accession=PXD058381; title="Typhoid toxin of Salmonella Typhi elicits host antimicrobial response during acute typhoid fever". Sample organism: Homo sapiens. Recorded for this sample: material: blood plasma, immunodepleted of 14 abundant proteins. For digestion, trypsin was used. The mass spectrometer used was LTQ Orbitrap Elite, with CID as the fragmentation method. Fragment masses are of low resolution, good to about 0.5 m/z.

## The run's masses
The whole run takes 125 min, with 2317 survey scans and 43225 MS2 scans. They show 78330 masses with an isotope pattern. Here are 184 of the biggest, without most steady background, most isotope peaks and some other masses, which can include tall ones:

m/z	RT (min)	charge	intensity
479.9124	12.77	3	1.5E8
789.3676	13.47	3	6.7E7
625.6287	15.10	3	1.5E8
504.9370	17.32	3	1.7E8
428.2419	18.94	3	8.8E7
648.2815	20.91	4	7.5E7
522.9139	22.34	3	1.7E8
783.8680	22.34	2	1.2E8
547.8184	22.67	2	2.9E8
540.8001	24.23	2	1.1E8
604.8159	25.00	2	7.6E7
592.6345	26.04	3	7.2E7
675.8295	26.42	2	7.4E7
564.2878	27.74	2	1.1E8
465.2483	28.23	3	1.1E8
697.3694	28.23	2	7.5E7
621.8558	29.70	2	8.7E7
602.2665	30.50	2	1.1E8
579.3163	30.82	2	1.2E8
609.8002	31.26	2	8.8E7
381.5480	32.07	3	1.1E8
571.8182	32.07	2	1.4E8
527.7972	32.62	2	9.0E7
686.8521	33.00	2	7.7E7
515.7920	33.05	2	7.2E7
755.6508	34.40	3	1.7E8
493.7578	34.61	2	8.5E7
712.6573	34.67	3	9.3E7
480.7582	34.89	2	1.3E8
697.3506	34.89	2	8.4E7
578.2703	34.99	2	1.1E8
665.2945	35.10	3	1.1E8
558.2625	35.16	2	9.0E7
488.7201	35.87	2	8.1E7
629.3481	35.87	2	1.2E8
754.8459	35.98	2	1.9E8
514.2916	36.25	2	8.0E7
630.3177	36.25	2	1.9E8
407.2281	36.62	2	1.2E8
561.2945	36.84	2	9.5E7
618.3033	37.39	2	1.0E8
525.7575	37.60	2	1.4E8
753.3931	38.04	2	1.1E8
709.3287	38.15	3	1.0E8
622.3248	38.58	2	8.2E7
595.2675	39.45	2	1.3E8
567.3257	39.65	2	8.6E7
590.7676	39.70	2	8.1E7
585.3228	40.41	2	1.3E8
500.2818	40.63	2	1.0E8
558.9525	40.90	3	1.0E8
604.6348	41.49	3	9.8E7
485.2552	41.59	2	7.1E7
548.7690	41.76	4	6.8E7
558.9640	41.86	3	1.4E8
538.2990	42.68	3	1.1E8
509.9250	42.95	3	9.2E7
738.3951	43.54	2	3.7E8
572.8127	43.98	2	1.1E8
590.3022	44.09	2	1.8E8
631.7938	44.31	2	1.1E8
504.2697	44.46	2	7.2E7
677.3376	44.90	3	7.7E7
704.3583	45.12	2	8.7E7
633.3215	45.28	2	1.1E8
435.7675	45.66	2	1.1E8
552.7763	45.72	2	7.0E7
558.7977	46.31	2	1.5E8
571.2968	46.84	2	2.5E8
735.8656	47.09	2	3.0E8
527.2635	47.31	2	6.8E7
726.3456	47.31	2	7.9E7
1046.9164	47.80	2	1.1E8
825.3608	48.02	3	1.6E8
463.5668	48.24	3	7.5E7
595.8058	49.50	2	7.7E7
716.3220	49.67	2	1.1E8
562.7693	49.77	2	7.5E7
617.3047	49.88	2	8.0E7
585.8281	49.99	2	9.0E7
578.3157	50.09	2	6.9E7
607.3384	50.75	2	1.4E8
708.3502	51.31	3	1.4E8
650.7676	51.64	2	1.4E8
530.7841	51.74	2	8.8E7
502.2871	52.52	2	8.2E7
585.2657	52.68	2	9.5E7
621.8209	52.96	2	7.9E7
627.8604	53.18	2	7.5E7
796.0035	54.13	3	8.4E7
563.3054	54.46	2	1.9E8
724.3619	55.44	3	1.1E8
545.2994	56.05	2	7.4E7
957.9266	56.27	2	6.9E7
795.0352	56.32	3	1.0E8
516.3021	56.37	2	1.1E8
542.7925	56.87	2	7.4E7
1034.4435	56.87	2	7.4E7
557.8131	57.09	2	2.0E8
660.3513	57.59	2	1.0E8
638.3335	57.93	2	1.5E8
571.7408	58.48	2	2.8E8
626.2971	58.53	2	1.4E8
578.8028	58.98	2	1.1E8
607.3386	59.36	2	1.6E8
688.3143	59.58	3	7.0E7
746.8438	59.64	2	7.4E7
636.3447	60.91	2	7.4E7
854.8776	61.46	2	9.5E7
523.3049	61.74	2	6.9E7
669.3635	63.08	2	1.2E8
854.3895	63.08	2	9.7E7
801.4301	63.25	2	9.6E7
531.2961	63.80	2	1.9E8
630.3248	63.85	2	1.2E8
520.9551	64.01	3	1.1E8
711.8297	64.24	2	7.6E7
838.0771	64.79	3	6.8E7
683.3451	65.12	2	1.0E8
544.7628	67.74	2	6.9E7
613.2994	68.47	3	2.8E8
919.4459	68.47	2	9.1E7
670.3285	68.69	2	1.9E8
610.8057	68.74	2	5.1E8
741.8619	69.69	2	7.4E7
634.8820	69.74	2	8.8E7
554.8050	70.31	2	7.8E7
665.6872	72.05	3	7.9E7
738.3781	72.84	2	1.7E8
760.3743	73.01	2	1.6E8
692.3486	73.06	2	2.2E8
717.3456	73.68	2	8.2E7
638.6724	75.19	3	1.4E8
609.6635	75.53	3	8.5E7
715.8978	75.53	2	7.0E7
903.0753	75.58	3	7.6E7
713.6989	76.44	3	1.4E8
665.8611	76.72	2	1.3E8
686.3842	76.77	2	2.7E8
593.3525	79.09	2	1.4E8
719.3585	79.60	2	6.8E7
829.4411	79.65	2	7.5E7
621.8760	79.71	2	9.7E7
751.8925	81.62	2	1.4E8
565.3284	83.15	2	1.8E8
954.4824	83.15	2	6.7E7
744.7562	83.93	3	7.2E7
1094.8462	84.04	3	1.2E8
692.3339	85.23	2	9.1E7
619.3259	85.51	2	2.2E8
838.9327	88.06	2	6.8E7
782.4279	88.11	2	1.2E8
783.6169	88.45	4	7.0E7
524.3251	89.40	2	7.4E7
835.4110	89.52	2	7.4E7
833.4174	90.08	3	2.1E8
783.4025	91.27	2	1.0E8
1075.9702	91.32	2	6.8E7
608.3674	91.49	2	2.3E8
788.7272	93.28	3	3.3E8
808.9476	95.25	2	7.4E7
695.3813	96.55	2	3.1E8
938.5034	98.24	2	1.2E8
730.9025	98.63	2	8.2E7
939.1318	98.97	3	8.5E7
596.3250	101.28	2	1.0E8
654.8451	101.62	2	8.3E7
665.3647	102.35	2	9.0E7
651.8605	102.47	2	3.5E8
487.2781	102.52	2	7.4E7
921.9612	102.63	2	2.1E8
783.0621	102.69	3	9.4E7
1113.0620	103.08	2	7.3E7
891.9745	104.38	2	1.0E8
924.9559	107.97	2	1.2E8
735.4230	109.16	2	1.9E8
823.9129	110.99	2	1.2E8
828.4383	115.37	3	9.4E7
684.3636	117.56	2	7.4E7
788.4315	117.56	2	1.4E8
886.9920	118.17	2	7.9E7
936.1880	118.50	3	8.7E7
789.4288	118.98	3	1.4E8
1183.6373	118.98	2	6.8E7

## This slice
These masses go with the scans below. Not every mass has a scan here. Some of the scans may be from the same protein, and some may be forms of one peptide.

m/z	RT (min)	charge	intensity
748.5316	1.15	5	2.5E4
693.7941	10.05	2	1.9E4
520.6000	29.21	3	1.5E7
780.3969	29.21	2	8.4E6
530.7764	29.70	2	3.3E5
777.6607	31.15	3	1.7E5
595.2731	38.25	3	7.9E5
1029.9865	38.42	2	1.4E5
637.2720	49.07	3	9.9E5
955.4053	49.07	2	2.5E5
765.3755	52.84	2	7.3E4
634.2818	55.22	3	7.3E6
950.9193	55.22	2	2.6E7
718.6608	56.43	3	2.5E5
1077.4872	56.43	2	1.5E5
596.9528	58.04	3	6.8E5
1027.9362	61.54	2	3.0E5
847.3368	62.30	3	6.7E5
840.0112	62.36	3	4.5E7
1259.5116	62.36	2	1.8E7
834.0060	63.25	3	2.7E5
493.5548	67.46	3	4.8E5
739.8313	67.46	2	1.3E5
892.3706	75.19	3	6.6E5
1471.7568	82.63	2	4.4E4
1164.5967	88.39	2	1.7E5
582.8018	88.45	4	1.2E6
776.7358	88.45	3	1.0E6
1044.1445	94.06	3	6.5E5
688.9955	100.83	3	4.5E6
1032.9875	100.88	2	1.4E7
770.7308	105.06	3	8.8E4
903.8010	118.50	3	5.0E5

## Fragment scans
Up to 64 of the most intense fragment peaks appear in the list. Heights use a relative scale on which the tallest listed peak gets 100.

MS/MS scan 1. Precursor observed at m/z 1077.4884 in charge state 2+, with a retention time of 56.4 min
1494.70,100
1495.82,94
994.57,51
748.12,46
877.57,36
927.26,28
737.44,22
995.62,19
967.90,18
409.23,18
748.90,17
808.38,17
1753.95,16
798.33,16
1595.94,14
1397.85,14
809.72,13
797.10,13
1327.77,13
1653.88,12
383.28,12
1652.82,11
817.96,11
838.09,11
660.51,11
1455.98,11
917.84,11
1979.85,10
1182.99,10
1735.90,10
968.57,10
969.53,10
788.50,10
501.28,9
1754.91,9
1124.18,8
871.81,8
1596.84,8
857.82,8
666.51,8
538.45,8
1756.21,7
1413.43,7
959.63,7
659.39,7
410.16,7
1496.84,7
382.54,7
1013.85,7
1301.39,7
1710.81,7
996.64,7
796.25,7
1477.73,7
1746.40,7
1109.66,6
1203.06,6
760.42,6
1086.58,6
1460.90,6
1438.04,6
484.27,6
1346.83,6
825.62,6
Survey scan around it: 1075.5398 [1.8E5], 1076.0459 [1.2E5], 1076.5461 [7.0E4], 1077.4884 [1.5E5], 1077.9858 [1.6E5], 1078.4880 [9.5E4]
Ion assignments:
409.23	y3
538.45	y4
666.51	y5
737.44	y6
808.38	y7
994.57	y8
1109.66	y9
1397.85	y11
1494.70	y12
748.12	y12^2+
1595.94	y13
798.33	y13^2+
1652.82	y14
1753.95	y15
877.57	y15^2+
927.26	y16^2+
660.51	b7
1346.83	b12
1979.85	b18
1477.73	y12-NH3
817.96	y14-H2O^2+
1735.90	y15-H2O
968.57	y17-H2O^2+
383.28	b4-H2O
484.27	b5-H2O
995.62	y8 iso1
1495.82	y12 iso1
1596.84	y13 iso1
1653.88	y14 iso1
1754.91	y15 iso1
Best candidate: (fo)-ATTVTGTPC(cam)QDWAAQEPHR
Confidence in the match: high
Protein: Plasminogen (PLG, P00747)

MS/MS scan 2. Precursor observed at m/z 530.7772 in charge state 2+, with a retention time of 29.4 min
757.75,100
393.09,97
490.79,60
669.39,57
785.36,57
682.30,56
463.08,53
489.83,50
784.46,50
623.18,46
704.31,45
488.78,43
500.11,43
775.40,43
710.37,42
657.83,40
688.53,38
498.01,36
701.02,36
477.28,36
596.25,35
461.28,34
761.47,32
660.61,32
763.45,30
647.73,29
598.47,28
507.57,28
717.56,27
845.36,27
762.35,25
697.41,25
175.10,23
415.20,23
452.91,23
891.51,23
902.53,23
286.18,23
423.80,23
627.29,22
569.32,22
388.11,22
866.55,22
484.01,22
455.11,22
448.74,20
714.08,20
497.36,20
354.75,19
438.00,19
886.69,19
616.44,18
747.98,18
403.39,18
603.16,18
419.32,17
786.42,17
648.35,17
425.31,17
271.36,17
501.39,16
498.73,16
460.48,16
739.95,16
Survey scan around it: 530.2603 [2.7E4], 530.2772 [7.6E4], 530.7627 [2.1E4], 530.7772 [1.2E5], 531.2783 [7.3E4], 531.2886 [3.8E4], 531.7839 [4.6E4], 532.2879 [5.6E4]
Ion assignments: none made
Best candidate: no reliable match

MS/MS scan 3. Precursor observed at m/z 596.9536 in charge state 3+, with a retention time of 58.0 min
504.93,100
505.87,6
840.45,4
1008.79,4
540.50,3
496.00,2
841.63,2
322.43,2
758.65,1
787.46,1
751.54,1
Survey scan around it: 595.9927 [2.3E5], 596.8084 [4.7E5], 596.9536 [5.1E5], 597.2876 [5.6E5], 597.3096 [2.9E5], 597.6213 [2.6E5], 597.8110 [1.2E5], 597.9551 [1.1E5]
Ion assignments: none made
Best candidate: not identified

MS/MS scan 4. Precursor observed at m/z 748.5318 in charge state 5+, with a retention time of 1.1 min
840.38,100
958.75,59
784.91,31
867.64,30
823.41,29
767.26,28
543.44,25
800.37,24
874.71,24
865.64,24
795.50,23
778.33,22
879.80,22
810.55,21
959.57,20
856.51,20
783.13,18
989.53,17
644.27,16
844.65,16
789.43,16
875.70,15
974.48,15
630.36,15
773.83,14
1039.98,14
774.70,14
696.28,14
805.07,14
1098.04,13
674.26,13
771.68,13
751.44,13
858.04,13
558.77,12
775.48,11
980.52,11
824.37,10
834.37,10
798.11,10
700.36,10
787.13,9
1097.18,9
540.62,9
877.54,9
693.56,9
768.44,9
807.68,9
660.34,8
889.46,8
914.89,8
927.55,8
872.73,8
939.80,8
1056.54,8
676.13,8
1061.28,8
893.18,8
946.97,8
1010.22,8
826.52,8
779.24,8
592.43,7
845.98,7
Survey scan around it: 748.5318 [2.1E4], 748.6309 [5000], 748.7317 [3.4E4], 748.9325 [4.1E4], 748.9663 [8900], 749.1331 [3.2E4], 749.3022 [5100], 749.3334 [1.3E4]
Ion assignments: none made
Best candidate: not identified

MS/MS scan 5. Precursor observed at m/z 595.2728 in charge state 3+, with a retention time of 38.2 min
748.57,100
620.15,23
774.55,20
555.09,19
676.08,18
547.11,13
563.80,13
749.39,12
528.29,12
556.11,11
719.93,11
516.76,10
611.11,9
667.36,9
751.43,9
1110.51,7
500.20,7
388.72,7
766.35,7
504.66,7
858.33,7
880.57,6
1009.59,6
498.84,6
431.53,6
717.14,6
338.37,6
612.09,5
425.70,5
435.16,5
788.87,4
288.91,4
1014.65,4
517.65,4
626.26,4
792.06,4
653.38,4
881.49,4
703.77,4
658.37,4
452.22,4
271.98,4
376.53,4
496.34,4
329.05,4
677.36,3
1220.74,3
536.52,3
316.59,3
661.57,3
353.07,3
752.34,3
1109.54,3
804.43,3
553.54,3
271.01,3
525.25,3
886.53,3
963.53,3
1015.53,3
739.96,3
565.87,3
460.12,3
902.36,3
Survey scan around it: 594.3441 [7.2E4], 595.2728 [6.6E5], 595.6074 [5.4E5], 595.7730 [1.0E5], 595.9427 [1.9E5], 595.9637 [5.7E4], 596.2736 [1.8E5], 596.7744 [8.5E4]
Ion assignments:
751.43	y5
880.57	y6
1109.54	y8
555.09	y8^2+
620.15	y9^2+
676.08	y10^2+
719.93	y11^2+
748.57	y12^2+
388.72	b7^2+
329.05	b3-NH3
528.29	b5-H2O
611.11	y9-H2O^2+ or y9-NH3^2+
667.36	b11^2+ or y10-H2O^2+
752.34	y5 iso1
881.49	y6 iso1
Best candidate: C(cam)QGSLETQEYHLYR
Confidence in the match: very high
Protein: Leukocyte immunoglobulin-like receptor subfamily A member 3 (LILRA3, Q8N6C8)

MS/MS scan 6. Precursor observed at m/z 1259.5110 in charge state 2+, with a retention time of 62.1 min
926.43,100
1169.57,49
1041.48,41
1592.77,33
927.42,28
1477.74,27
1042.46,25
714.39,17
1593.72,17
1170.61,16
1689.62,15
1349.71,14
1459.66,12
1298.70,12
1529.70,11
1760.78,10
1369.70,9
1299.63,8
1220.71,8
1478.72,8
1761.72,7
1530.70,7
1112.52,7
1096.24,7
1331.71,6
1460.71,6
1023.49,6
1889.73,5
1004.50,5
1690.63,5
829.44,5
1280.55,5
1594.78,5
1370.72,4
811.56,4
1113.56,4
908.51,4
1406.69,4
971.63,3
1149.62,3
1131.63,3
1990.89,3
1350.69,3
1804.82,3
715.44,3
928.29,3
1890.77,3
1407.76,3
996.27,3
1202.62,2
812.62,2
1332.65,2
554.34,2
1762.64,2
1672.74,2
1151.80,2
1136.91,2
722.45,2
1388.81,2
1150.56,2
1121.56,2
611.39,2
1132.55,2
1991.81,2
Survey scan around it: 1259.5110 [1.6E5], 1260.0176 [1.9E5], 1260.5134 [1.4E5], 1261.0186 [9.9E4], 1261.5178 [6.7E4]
Ion assignments:
554.34	y4
714.39	y5
926.43	y7
1041.48	y8
1112.52	y9
1169.57	y10
1298.70	y11
1369.70	y12
1529.70	y13
1689.62	y14
1760.78	y15
1889.73	y16
1990.89	y17
1096.24	y19^2+
1149.62	b10
1220.71	b11
1349.71	b12
1406.69	b13
1477.74	b14
1592.77	b15
1804.82	b17
908.51	y7-H2O
1023.49	y8-H2O
1280.55	y11-H2O
611.39	b6-H2O
811.56	b8-H2O
971.63	b9-H2O
1131.63	b10-H2O
1202.62	b11-H2O
1331.71	b12-H2O
1388.81	b13-H2O
1459.66	b14-H2O
1121.56	a10
715.44	y5 iso1
812.62	b8-H2O iso1
927.42	y7 iso1
1042.46	y8 iso1
1113.56	y9 iso1
1150.56	b10 iso1
1170.61	y10 iso1
1299.63	y11 iso1
1350.69	b12 iso1
1370.72	y12 iso1
1407.76	b13 iso1
1478.72	b14 iso1
1530.70	y13 iso1
1593.72	b15 iso1
1690.63	y14 iso1
1761.72	y15 iso1
1890.77	y16 iso1
1991.81	y17 iso1
Best candidate: EVVSLTEAC(cam)C(cam)AEGADPDC(cam)YDTR
Confidence in the match: very high
Protein: Vitamin D-binding protein (GC, P02774)

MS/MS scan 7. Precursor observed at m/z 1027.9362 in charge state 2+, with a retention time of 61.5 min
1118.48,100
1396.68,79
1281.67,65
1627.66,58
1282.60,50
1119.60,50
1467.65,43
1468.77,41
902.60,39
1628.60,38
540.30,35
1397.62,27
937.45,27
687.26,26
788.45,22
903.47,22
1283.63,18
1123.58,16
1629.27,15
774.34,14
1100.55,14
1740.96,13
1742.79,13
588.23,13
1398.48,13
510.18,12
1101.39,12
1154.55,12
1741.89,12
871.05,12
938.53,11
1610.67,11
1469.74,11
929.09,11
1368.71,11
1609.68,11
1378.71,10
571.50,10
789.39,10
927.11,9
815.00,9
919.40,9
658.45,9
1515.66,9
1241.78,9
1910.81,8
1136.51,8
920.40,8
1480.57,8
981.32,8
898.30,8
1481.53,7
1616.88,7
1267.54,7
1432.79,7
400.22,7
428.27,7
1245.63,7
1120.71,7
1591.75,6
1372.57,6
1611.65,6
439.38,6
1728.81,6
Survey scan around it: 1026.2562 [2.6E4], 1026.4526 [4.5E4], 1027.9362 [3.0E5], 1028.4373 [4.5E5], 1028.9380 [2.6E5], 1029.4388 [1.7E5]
Ion assignments:
439.38	y3
540.30	y4
687.26	y5
788.45	y6
902.60	y7
1118.48	y9
1281.67	y10
1396.68	y11
1467.65	y12
1627.66	y13
1740.96	y14
871.05	y14^2+
428.27	b4
588.23	b5
774.34	b7
937.45	b8
1267.54	b11
1368.71	b12
1515.66	b13
1616.88	b14
1100.55	y9-H2O
1378.71	y11-H2O
1609.68	y13-H2O
919.40	b8-H2O
1136.51	b10-NH3
1728.81	b15-NH3
400.22	a4
789.39	y6 iso1
903.47	y7 iso1
938.53	b8 iso1
1101.39	y9-H2O iso1
1119.60	y9 iso1
1282.60	y10 iso1
1397.62	y11 iso1
1468.77	y12 iso1
1610.67	y13-H2O iso1
1628.60	y13 iso1
1741.89	y14 iso1
Best candidate: GQELC(cam)ADYSENTFTEYK
Confidence in the match: very high
Protein: Vitamin D-binding protein (GC, P02774)

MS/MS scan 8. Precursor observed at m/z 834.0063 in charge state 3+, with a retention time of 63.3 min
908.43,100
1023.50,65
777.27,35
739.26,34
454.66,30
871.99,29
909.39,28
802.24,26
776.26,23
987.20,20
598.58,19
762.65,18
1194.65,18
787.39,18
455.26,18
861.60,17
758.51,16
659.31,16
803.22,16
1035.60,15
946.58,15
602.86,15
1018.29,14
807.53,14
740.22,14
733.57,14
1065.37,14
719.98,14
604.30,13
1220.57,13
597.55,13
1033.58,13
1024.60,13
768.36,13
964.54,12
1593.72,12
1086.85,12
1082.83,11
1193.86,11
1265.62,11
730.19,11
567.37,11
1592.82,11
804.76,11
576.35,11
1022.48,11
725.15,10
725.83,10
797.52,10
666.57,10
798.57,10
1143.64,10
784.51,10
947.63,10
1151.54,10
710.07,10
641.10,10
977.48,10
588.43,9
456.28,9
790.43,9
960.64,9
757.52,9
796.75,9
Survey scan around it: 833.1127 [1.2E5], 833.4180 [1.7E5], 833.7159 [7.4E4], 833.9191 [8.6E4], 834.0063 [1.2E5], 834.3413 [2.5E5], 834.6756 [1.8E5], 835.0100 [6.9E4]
Ion assignments:
908.43	y7
454.66	y7^2+
1023.50	y8
1151.54	y10
576.35	y10^2+
641.10	y11^2+
871.99	y15^2+
987.20	y17^2+
1086.85	y19^2+
758.51	b7
1220.57	b11
739.26	b14^2+
1592.82	b15
666.57	b12-H2O^2+
909.39	y7 iso1
1024.60	y8 iso1
1593.72	b15 iso1
Best candidate: EVVSLTEAC(cam)C(cam)AEGADPDC(cam)YD(-h2o)TR
Confidence in the match: very low
Lower-ranked matches: EVVSLTEAC(cam)C(cam)AEGADPD(-h2o)C(cam)YDTR - very low; EVVSLTEAC(cam)C(cam)AEGADPDC(cam)YDT(-h2o)R - very low
Positional isomers that this scan does not fully resolve.
Protein: Vitamin D-binding protein (GC, P02774), if the peptide is right

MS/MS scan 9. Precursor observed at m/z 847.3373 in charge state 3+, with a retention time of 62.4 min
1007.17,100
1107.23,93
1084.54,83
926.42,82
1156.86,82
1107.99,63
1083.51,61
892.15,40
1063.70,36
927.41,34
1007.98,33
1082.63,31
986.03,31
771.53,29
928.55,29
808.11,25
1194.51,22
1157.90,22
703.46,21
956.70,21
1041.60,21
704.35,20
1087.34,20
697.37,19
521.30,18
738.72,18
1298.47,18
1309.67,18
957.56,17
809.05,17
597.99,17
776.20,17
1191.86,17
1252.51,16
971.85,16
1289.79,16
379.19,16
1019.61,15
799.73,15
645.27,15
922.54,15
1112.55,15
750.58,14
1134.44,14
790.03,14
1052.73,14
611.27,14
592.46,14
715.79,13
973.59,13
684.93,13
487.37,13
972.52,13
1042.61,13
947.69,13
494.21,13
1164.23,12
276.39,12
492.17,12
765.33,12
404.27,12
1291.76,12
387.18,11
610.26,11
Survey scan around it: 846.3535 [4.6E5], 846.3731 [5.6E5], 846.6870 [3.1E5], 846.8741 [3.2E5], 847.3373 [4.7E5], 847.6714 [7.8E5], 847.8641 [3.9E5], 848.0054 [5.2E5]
Ion assignments: none made
Best candidate: not identified

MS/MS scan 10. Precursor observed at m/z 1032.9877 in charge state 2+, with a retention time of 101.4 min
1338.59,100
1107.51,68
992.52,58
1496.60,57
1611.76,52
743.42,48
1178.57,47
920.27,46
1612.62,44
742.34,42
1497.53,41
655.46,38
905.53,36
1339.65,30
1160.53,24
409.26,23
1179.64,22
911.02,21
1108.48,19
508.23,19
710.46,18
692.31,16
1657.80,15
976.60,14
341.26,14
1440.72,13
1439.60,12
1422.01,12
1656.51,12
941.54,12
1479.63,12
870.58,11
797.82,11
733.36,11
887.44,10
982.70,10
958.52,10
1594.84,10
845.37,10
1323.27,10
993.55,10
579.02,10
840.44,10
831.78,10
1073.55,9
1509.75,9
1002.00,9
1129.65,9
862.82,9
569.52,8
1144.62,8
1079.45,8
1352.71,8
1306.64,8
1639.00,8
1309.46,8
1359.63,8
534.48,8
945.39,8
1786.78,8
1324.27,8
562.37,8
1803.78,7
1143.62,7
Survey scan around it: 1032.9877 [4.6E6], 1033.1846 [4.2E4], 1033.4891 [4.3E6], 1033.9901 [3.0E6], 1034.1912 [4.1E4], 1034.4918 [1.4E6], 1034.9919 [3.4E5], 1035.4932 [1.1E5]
Ion assignments:
409.26	y3
508.23	y4
655.46	y5
742.34	y6
905.53	y7
992.52	y8
1107.51	y9
1178.57	y10
1338.59	y11
1439.60	y12
1496.60	y13
1611.76	y14
862.82	y15^2+
920.27	y16^2+
976.60	y17^2+
341.26	b3
569.52	b5
887.44	b8
958.52	b9
1073.55	b10
1160.53	b11
1803.78	b16
1479.63	y13-NH3
911.02	y16-H2O^2+
710.46	b7-NH3
941.54	b9-NH3
1143.62	b11-NH3
1306.64	b12-NH3
1786.78	b16-NH3
993.55	y8 iso1
1108.48	y9 iso1
1179.64	y10 iso1
1339.65	y11 iso1
1440.72	y12 iso1
1497.53	y13 iso1
1612.62	y14 iso1
Best candidate: LLNLDGTC(cam)ADSYSFVFSR
Confidence in the match: very high
Protein: Retinol-binding protein 4 (RBP4, P02753)

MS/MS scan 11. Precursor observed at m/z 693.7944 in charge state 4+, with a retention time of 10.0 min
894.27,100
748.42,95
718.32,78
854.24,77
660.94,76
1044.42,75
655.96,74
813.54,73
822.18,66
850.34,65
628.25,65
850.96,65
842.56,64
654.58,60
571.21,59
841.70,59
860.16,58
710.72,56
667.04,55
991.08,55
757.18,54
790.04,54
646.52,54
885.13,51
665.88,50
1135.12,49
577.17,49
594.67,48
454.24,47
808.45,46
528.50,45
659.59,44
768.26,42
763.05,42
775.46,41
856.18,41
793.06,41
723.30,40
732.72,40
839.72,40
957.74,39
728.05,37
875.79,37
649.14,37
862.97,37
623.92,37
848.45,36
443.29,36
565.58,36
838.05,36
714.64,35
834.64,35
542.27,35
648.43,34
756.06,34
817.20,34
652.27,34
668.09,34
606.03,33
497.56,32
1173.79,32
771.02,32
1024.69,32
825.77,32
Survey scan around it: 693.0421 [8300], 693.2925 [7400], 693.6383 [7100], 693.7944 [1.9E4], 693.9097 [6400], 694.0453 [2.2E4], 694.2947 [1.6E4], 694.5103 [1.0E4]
Ion assignments:
454.24	y4
628.25	y6
813.54	y8
1044.42	y11
748.42	y15^2+
822.18	y16^2+
850.34	y17^2+
894.27	y18^2+
718.32	b7
Best candidate: GHYESGSGQT(-h2o)SGFGQHESGSGQSSGYSK
Confidence in the match: very low
Lower-ranked matches: GHYES(-h2o)GSGQTSGFGQHESGSGQSSGYSK - very low; GHYESGS(-h2o)GQTSGFGQHESGSGQSSGYSK - very low; GHYESGSGQTS(-h2o)GFGQHESGSGQSSGYSK - very low
Positional isomers that this scan does not fully resolve.
Protein: Hornerin (HRNR, Q86YZ3), a common contaminant, if the peptide is right

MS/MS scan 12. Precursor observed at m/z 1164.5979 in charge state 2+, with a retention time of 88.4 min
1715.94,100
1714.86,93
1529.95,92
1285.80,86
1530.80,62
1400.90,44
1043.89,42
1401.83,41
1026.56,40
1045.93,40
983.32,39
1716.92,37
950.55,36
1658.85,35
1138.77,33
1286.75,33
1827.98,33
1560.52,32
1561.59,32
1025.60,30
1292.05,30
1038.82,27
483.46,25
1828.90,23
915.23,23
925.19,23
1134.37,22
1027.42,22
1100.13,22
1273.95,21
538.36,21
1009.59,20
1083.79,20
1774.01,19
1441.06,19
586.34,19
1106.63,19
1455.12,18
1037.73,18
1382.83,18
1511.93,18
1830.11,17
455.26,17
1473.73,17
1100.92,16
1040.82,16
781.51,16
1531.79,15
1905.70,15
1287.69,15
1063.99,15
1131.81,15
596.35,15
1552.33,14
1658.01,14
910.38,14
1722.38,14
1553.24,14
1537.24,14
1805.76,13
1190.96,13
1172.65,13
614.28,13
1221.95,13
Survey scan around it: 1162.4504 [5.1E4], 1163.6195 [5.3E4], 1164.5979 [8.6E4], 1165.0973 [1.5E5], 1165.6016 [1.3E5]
Ion assignments:
538.36	y4
950.55	y8
1037.73	y9
1138.77	y10
1285.80	y11
1400.90	y12
1529.95	y13
1658.01	y14
1714.86	y15
1827.98	y16
983.32	y17^2+
1100.13	y19^2+
614.28	b5
1382.83	y12-H2O
1511.93	y13-H2O
483.46	b4-H2O
596.35	b5-H2O
781.51	b7-H2O
910.38	b8-H2O
1025.60	b9-H2O
1172.65	b10-H2O
1473.73	b13-H2O
1774.01	b16-NH3
586.34	a5
1026.56	b9-NH3 or y18^2+
1286.75	y11 iso1
1401.83	y12 iso1
1530.80	y13 iso1
1715.94	y15 iso1
1828.90	y16 iso1
Best candidate: EFSHLGKEDFTSLSLVLYSR
Confidence in the match: very high
Protein: Vitamin D-binding protein (GC, P02774)

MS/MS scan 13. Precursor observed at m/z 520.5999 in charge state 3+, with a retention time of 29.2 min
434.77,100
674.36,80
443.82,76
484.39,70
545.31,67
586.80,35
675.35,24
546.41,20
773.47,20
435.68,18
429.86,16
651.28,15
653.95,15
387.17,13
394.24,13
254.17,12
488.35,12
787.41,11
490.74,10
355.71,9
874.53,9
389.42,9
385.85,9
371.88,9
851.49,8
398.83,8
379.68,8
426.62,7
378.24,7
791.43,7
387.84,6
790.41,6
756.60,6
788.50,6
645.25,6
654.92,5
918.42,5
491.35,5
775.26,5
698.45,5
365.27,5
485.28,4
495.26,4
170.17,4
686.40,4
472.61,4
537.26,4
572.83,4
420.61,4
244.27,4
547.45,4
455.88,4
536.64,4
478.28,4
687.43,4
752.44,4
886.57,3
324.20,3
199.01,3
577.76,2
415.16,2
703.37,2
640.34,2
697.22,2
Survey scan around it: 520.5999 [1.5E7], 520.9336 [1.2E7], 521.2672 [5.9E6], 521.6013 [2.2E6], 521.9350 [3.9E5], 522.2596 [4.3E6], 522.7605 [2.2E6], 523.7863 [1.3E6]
Ion assignments:
674.36	y6
773.47	y7
874.53	y8
651.28	y11^2+
415.16	b4
686.40	b6
787.41	b7
394.24	b7^2+
886.57	b8
443.82	b8^2+
387.17	y7^2+ or a4
434.77	y11^3+ or b8-H2O^2+
675.35	y6 iso1
788.50	b7 iso1
Best candidate: SGNRDRTVQSPQSK
Confidence in the match: high
Protein: U2 small nuclear ribonucleoprotein auxiliary factor 35 kDa subunit-related protein 1 (ZRSR2P1, Q15695)

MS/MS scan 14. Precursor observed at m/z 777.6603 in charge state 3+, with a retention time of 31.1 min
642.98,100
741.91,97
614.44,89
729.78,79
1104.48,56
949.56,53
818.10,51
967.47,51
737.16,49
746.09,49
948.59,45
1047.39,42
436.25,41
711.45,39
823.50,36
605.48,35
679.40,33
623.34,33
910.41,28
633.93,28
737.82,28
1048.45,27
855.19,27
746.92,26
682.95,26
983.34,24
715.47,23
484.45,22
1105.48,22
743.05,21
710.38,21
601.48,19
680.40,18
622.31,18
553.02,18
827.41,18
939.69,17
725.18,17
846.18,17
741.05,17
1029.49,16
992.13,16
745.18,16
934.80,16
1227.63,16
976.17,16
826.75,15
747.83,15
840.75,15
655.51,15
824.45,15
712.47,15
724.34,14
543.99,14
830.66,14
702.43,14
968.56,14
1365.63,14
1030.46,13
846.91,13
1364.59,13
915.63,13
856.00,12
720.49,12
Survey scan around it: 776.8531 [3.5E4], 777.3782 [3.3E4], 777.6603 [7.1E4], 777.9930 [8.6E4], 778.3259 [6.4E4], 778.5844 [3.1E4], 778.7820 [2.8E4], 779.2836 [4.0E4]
Ion assignments:
436.25	y4
622.31	y5
679.40	y6
823.50	y8
910.41	y9
967.47	y10
484.45	y10^2+
1227.63	y12
614.44	y12^2+
1104.48	b12
553.02	b12^2+
601.48	b13^2+
1364.59	b14
682.95	b14^2+
711.45	b15^2+
826.75	b18^2+
948.59	b20^2+
992.13	b21^2+
543.99	b12-H2O^2+
702.43	b15-H2O^2+
680.40	y6 iso1
824.45	y8 iso1
968.56	y10 iso1
1105.48	b12 iso1
Best candidate: HGSGSGQSSSYS(-h2o)PYGSGSGWSSSR
Confidence in the match: very low
Lower-ranked matches: HGSGSGQSS(-h2o)SYSPYGSGSGWSSSR - very low; HGSGSGQSSS(-h2o)YSPYGSGSGWSSSR - very low
Positional isomers that this scan does not fully resolve.
Protein: Hornerin (HRNR, Q86YZ3), a common contaminant, if the peptide is right

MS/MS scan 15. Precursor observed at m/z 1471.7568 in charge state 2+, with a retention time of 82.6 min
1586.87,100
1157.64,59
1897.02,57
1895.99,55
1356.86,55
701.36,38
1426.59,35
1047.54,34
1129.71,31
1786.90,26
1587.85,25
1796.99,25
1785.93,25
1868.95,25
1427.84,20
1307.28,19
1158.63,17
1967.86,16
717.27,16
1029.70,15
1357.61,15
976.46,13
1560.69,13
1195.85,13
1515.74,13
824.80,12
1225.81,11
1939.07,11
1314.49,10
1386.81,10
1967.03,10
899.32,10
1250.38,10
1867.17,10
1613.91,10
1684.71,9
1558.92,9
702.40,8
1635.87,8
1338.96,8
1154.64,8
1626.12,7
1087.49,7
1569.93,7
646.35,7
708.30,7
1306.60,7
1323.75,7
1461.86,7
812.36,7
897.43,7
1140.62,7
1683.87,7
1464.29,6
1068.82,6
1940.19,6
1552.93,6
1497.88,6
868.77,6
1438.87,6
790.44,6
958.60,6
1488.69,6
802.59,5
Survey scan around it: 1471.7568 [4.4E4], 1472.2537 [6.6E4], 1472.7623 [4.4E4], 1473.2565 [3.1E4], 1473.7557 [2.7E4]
Ion assignments:
701.36	y6
976.46	y8
1047.54	y9
1356.86	y12
1427.84	y13
1785.93	y16
1195.85	y22^2+
1029.70	b10
1157.64	b11
1515.74	b14
1586.87	b15
1683.87	b16
1796.99	b17
1895.99	b18
1967.03	b19
1250.38	b23^2+
812.36	y7-NH3
958.60	y8-H2O
897.43	b8-H2O
1140.62	b11-NH3
1497.88	b14-H2O
1569.93	b15-NH3
1939.07	a19
702.40	y6 iso1
1158.63	b11 iso1
1587.85	b15 iso1
1786.90	y16 iso1
1897.02	b18 iso1
Best candidate: SVLRPSQFGGQPC(cam)TAPLVAFQPC(cam)IPSK
Confidence in the match: very high
Protein: Complement component C6 (C6, P13671)

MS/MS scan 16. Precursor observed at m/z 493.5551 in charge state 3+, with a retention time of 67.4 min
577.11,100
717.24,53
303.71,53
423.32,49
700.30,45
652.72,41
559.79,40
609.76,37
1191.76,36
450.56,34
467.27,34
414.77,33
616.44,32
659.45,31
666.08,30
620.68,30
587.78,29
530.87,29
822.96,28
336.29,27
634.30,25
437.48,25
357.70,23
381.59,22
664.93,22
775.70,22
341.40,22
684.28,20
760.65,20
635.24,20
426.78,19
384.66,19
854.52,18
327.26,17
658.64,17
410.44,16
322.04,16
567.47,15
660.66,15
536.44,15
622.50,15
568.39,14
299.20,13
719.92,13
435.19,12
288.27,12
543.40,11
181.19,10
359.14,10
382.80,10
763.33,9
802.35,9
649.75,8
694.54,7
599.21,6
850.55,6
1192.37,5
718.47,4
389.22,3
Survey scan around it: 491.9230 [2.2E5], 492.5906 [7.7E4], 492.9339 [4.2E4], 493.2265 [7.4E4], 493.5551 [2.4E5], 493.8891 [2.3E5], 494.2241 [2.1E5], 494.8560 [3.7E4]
Ion assignments:
717.24	y7
359.14	y7^2+
666.08	y12^2+
381.59	b6^2+
410.44	b7^2+
652.72	b12^2+
181.19	y3^2+ or b3^2+
559.79	y10^2+ or b10^2+
Best candidate: FVNWNTGDPSGER
Confidence in the match: high
Protein: Macrophage mannose receptor 1 (MRC1, P22897)

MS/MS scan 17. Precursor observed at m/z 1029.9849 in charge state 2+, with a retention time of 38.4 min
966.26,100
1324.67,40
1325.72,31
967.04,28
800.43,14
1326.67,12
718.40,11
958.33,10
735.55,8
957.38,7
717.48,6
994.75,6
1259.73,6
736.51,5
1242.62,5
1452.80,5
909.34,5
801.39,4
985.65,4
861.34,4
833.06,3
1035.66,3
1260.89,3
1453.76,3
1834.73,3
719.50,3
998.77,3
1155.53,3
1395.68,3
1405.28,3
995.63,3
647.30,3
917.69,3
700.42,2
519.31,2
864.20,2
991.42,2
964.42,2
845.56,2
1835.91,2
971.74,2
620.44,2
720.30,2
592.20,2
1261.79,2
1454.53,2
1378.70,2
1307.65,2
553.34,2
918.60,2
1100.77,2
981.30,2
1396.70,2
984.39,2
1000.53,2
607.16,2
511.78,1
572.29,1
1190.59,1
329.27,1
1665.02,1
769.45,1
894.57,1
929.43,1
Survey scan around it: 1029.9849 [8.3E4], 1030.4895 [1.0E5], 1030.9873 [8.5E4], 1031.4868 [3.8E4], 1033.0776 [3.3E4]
Ion assignments:
329.27	y3
800.43	y7
1324.67	y12
1395.68	y13
1452.80	y14
861.34	y17^2+
917.69	y18^2+
966.26	y19^2+
994.75	y20^2+
735.55	b9
1259.73	b14
985.65	y20-H2O^2+
647.30	b8-NH3
717.48	b9-H2O
718.40	b9-NH3
1242.62	b14-NH3
719.50	b9-NH3 iso1
801.39	y7 iso1
1260.89	b14 iso1
1325.72	y12 iso1
1396.70	y13 iso1
1453.76	y14 iso1
Best candidate: AGPP(ox)GPNGAP(ox)GEPQPC(cam)LTGPR
Confidence in the match: very low
Lower-ranked matches: AGPP(ox)GPNGAPGEP(ox)QPC(cam)LTGPR - very low
Positional isomers that this scan does not fully resolve.
Protein: Ficolin-2 (FCN2, Q15485), if the peptide is right

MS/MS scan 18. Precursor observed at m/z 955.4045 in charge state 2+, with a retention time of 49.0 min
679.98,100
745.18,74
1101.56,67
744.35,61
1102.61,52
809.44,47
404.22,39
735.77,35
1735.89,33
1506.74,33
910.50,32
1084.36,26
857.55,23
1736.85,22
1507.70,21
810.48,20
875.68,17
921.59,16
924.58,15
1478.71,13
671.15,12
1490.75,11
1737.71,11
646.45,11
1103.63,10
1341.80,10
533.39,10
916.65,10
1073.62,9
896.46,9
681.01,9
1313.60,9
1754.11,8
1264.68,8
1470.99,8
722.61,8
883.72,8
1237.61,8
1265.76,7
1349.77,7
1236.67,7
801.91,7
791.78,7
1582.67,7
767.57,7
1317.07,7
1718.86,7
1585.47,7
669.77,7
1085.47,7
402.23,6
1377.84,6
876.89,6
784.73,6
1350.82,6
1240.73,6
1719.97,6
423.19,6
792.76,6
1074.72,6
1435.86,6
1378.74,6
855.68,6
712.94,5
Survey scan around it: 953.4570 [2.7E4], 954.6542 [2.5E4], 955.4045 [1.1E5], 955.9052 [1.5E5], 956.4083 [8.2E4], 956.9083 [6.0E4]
Ion assignments:
404.22	y4
533.39	y5
646.45	y6
1101.56	y9
679.98	y11^2+
744.35	y12^2+
875.68	y14^2+
423.19	b3
1264.68	b9
1377.84	b10
1506.74	b11
1735.89	b14
921.59	y8-NH3
1240.73	y10-NH3
1341.80	y11-NH3
671.15	y11-H2O^2+
1718.86	b14-NH3
1073.62	a8
1236.67	a9
1349.77	a10
1478.71	a11
809.44	y7 or b6
1102.61	y9 iso1
1265.76	b9 iso1
1378.74	b10 iso1
1507.70	b11 iso1
1719.97	b14-NH3 iso1
1736.85	b14 iso1
Best candidate: C(cam)FDETRYEYLEGGDR
Confidence in the match: very high
Protein: Hepatocyte growth factor activator serine protease (HGFAC, Q04756)

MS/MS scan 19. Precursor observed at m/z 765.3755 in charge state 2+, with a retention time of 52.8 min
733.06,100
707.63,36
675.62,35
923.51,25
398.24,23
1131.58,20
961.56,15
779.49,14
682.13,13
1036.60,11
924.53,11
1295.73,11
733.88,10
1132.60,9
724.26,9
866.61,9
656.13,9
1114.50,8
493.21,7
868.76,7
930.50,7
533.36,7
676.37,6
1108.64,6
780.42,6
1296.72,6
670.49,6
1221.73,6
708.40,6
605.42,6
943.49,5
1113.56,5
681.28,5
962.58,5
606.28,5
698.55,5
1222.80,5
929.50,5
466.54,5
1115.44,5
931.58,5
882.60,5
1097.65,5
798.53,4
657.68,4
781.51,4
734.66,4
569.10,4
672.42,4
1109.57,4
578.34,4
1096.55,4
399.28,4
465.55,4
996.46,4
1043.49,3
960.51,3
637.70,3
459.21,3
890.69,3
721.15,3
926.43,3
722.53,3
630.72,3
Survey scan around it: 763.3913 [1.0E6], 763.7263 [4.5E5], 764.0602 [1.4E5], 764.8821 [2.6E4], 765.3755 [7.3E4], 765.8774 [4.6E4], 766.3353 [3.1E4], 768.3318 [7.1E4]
Ion assignments:
398.24	y4
779.49	y8
866.61	y9
923.51	y10
1036.60	y11
1221.73	y13
493.21	b4
960.51	b9
1131.58	b11
943.49	b9-NH3
1113.56	b11-H2O
1114.50	b11-NH3
578.34	a5
399.28	y4 iso1
780.42	y8 iso1
924.53	y10 iso1
1115.44	b11-NH3 iso1
1132.60	b11 iso1
1222.80	y13 iso1
Best candidate: FC(cam)GQLGSPLGNPPGK isolated at M+1
Confidence in the match: moderate
Lower-ranked matches: FC(cam)GQ(deam)LGSPLGNPPGK - very low
A deamidated peptide is hard to tell from a heavier isotope of the unmodified one.
Protein: Complement C1r subcomponent (C1R, P00736)

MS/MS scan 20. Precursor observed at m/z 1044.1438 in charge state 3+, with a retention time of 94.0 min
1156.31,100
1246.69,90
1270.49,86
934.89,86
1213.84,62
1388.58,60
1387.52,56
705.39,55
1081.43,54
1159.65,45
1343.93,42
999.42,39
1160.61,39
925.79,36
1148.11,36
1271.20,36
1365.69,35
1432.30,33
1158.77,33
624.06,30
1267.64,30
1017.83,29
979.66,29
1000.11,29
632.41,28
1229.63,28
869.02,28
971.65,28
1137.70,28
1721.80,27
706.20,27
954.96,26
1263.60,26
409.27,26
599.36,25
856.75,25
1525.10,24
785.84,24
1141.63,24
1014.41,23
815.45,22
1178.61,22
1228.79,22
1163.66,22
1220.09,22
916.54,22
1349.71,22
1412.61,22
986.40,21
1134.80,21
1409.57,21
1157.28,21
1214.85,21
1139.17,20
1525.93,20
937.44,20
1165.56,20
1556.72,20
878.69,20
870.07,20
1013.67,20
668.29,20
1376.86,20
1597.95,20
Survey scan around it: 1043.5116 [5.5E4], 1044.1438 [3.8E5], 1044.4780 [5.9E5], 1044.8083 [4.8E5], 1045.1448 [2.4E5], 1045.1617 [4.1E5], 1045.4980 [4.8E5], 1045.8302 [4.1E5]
Ion assignments:
668.29	y5
815.45	y6
916.54	y7
1159.65	y9
1246.69	y10
1409.57	y11
878.69	y14^2+
934.89	y15^2+
999.42	y16^2+
1156.31	y19^2+
1213.84	y20^2+
1270.49	y21^2+
1343.93	y22^2+
1387.52	y23^2+
705.39	b6
1721.80	b15
986.40	b17^2+
1158.77	b20^2+
1141.63	y9-H2O
1229.63	y10-NH3
624.06	y15^3+ or y10^2+
706.20	b6 iso1
1160.61	y9 iso1
Best candidate: (fo)-ELSSFIDKGQELC(cam)ADYSENTFTEYKK
Confidence in the match: high
Protein: Vitamin D-binding protein (GC, P02774)

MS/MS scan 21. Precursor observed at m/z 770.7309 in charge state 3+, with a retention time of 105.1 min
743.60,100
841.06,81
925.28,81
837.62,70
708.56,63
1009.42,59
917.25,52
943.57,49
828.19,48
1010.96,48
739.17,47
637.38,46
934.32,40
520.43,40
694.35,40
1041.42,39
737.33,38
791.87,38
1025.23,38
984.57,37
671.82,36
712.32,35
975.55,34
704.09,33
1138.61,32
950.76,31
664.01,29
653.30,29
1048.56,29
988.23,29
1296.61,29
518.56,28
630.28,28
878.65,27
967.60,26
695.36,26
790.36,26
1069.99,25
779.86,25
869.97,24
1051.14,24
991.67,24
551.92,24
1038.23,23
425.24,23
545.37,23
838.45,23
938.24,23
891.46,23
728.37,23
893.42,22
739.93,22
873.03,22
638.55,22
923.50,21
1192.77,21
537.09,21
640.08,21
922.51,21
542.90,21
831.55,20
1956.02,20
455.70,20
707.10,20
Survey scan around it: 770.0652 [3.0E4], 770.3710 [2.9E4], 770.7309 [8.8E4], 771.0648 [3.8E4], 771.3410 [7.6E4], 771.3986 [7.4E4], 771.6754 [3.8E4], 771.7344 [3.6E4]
Ion assignments:
425.24	y3
637.38	y5
950.76	y8
1138.61	y10
737.33	b13^2+
943.57	b17^2+
1025.23	b18^2+
653.30	b6-H2O
671.82	b12-H2O^2+
837.62	y7 or b15^2+
638.55	y5 iso1
Best candidate: EFSHLGKED(-h2o)FTSLSLVLYSR
Confidence in the match: very low
Lower-ranked matches: EFS(-h2o)HLGKEDFTSLSLVLYSR - very low; E(-h2o)FSHLGKEDFTSLSLVLYSR - very low; EFSHLGKE(-h2o)DFTSLSLVLYSR - very low
Positional isomers that this scan does not fully resolve.
Protein: Vitamin D-binding protein (GC, P02774), if the peptide is right

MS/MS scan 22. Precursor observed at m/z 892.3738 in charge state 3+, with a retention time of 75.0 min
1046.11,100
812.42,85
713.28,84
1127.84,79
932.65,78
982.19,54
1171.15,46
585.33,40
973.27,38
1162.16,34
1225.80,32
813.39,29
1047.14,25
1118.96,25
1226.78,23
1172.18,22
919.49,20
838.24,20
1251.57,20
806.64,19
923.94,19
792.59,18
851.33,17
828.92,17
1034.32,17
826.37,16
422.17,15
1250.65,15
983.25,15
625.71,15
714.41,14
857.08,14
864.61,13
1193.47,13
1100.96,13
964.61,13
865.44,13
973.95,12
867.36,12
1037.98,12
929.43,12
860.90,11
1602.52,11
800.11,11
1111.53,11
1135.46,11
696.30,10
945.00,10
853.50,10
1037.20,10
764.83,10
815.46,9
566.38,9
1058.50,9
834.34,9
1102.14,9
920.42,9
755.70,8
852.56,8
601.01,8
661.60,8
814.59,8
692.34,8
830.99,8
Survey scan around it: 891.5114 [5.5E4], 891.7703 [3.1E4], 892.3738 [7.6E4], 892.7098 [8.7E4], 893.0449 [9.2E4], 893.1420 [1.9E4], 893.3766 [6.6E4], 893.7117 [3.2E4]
Ion assignments: none made
Best candidate: no confident match

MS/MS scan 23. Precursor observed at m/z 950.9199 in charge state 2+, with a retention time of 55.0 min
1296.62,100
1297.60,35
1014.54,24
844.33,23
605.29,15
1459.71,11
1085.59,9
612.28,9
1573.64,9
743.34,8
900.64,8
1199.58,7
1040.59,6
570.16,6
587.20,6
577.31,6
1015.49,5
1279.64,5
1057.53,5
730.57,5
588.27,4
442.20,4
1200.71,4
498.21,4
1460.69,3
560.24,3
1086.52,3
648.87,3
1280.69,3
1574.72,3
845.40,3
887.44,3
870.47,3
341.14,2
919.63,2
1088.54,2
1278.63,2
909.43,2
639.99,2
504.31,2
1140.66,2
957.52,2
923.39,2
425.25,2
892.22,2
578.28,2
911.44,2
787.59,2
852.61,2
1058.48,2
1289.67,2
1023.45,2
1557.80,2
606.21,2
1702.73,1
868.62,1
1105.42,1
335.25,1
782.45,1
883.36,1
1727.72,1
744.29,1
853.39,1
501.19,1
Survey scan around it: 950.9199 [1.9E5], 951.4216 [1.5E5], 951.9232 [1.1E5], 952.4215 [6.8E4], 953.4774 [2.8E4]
Ion assignments:
335.25	y2
498.21	y3
612.28	y4
743.34	y5
844.33	y6
957.52	y7
1014.54	y8
1085.59	y9
1199.58	y10
1296.62	y11
648.87	y11^2+
1459.71	y12
730.57	y12^2+
1573.64	y13
900.64	y15^2+
442.20	b4
605.29	b5
887.44	b8
1057.53	b10
1289.67	b12
1278.63	y11-H2O
1279.64	y11-NH3
425.25	b4-NH3
587.20	b5-H2O
870.47	b8-NH3
1040.59	b10-NH3
1140.66	b11-H2O
577.31	a5
606.21	b5 iso1
744.29	y5 iso1
845.40	y6 iso1
1015.49	y8 iso1
1058.48	b10 iso1
1086.52	y9 iso1
1200.71	y10 iso1
1280.69	y11-NH3 iso1
1297.60	y11 iso1
1460.69	y12 iso1
1574.72	y13 iso1
Best candidate: TPENYPNAGLTMNYC(cam)R
Confidence in the match: very high
Protein: Plasminogen (PLG, P00747)

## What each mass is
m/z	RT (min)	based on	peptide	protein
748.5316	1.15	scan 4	unknown	-
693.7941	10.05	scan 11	GHYESGSGQT(-h2o)SGFGQHESGSGQSSGYSK (only a guess)	HRNR, a contaminant, if the peptide is right
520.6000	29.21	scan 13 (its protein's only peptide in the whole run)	SGNRDRTVQSPQSK	ZRSR2P1 (rests on one peptide)
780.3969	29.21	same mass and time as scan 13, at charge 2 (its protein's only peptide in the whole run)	SGNRDRTVQSPQSK	ZRSR2P1 (rests on one peptide)
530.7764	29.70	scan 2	unknown	-
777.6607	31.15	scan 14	HGSGSGQSSSYS(-h2o)PYGSGSGWSSSR (only a guess)	HRNR, a contaminant, if the peptide is right
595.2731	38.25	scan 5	C(cam)QGSLETQEYHLYR	LILRA3
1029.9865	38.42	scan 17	AGPP(ox)GPNGAP(ox)GEPQPC(cam)LTGPR (only a guess)	FCN2, if the peptide is right
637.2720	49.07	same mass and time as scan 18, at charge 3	C(cam)FDETRYEYLEGGDR	HGFAC
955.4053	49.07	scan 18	C(cam)FDETRYEYLEGGDR	HGFAC
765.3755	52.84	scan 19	FC(cam)GQLGSPLGNPPGK isolated at M+1 (uncertain)	C1R
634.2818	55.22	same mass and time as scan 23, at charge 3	TPENYPNAGLTMNYC(cam)R	PLG
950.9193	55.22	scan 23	TPENYPNAGLTMNYC(cam)R	PLG
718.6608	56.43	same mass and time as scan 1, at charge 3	(fo)-ATTVTGTPC(cam)QDWAAQEPHR	PLG
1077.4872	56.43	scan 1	(fo)-ATTVTGTPC(cam)QDWAAQEPHR	PLG
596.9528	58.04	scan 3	unknown	-
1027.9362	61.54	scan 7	GQELC(cam)ADYSENTFTEYK	GC
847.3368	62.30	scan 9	unknown	-
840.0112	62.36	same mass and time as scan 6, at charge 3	EVVSLTEAC(cam)C(cam)AEGADPDC(cam)YDTR	GC
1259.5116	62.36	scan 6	EVVSLTEAC(cam)C(cam)AEGADPDC(cam)YDTR	GC
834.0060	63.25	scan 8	EVVSLTEAC(cam)C(cam)AEGADPDC(cam)YD(-h2o)TR (only a guess)	GC, if the peptide is right
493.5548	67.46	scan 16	FVNWNTGDPSGER	MRC1
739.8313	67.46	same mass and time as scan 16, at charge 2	FVNWNTGDPSGER	MRC1
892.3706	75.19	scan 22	unknown	-
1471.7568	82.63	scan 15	SVLRPSQFGGQPC(cam)TAPLVAFQPC(cam)IPSK	C6
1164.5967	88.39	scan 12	EFSHLGKEDFTSLSLVLYSR	GC
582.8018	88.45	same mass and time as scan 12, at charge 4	EFSHLGKEDFTSLSLVLYSR	GC
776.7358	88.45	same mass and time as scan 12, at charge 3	EFSHLGKEDFTSLSLVLYSR	GC
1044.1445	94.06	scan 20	(fo)-ELSSFIDKGQELC(cam)ADYSENTFTEYKK	GC
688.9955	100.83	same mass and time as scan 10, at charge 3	LLNLDGTC(cam)ADSYSFVFSR	RBP4
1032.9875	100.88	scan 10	LLNLDGTC(cam)ADSYSFVFSR	RBP4
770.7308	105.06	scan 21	EFSHLGKED(-h2o)FTSLSLVLYSR (only a guess)	GC, if the peptide is right
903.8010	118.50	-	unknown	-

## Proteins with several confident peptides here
- Scans 1 and 23: 2 peptides of Plasminogen (PLG, P00747). These scans cover residues 412-427 and 494-512 of its 810 residues.
- Scans 6, 7, 12 and 20: 4 peptides of Vitamin D-binding protein (GC, P02774). These scans cover residues 31-50, 66-87 and 395-420 of its 474 residues. Scans 8 and 21 may belong here too.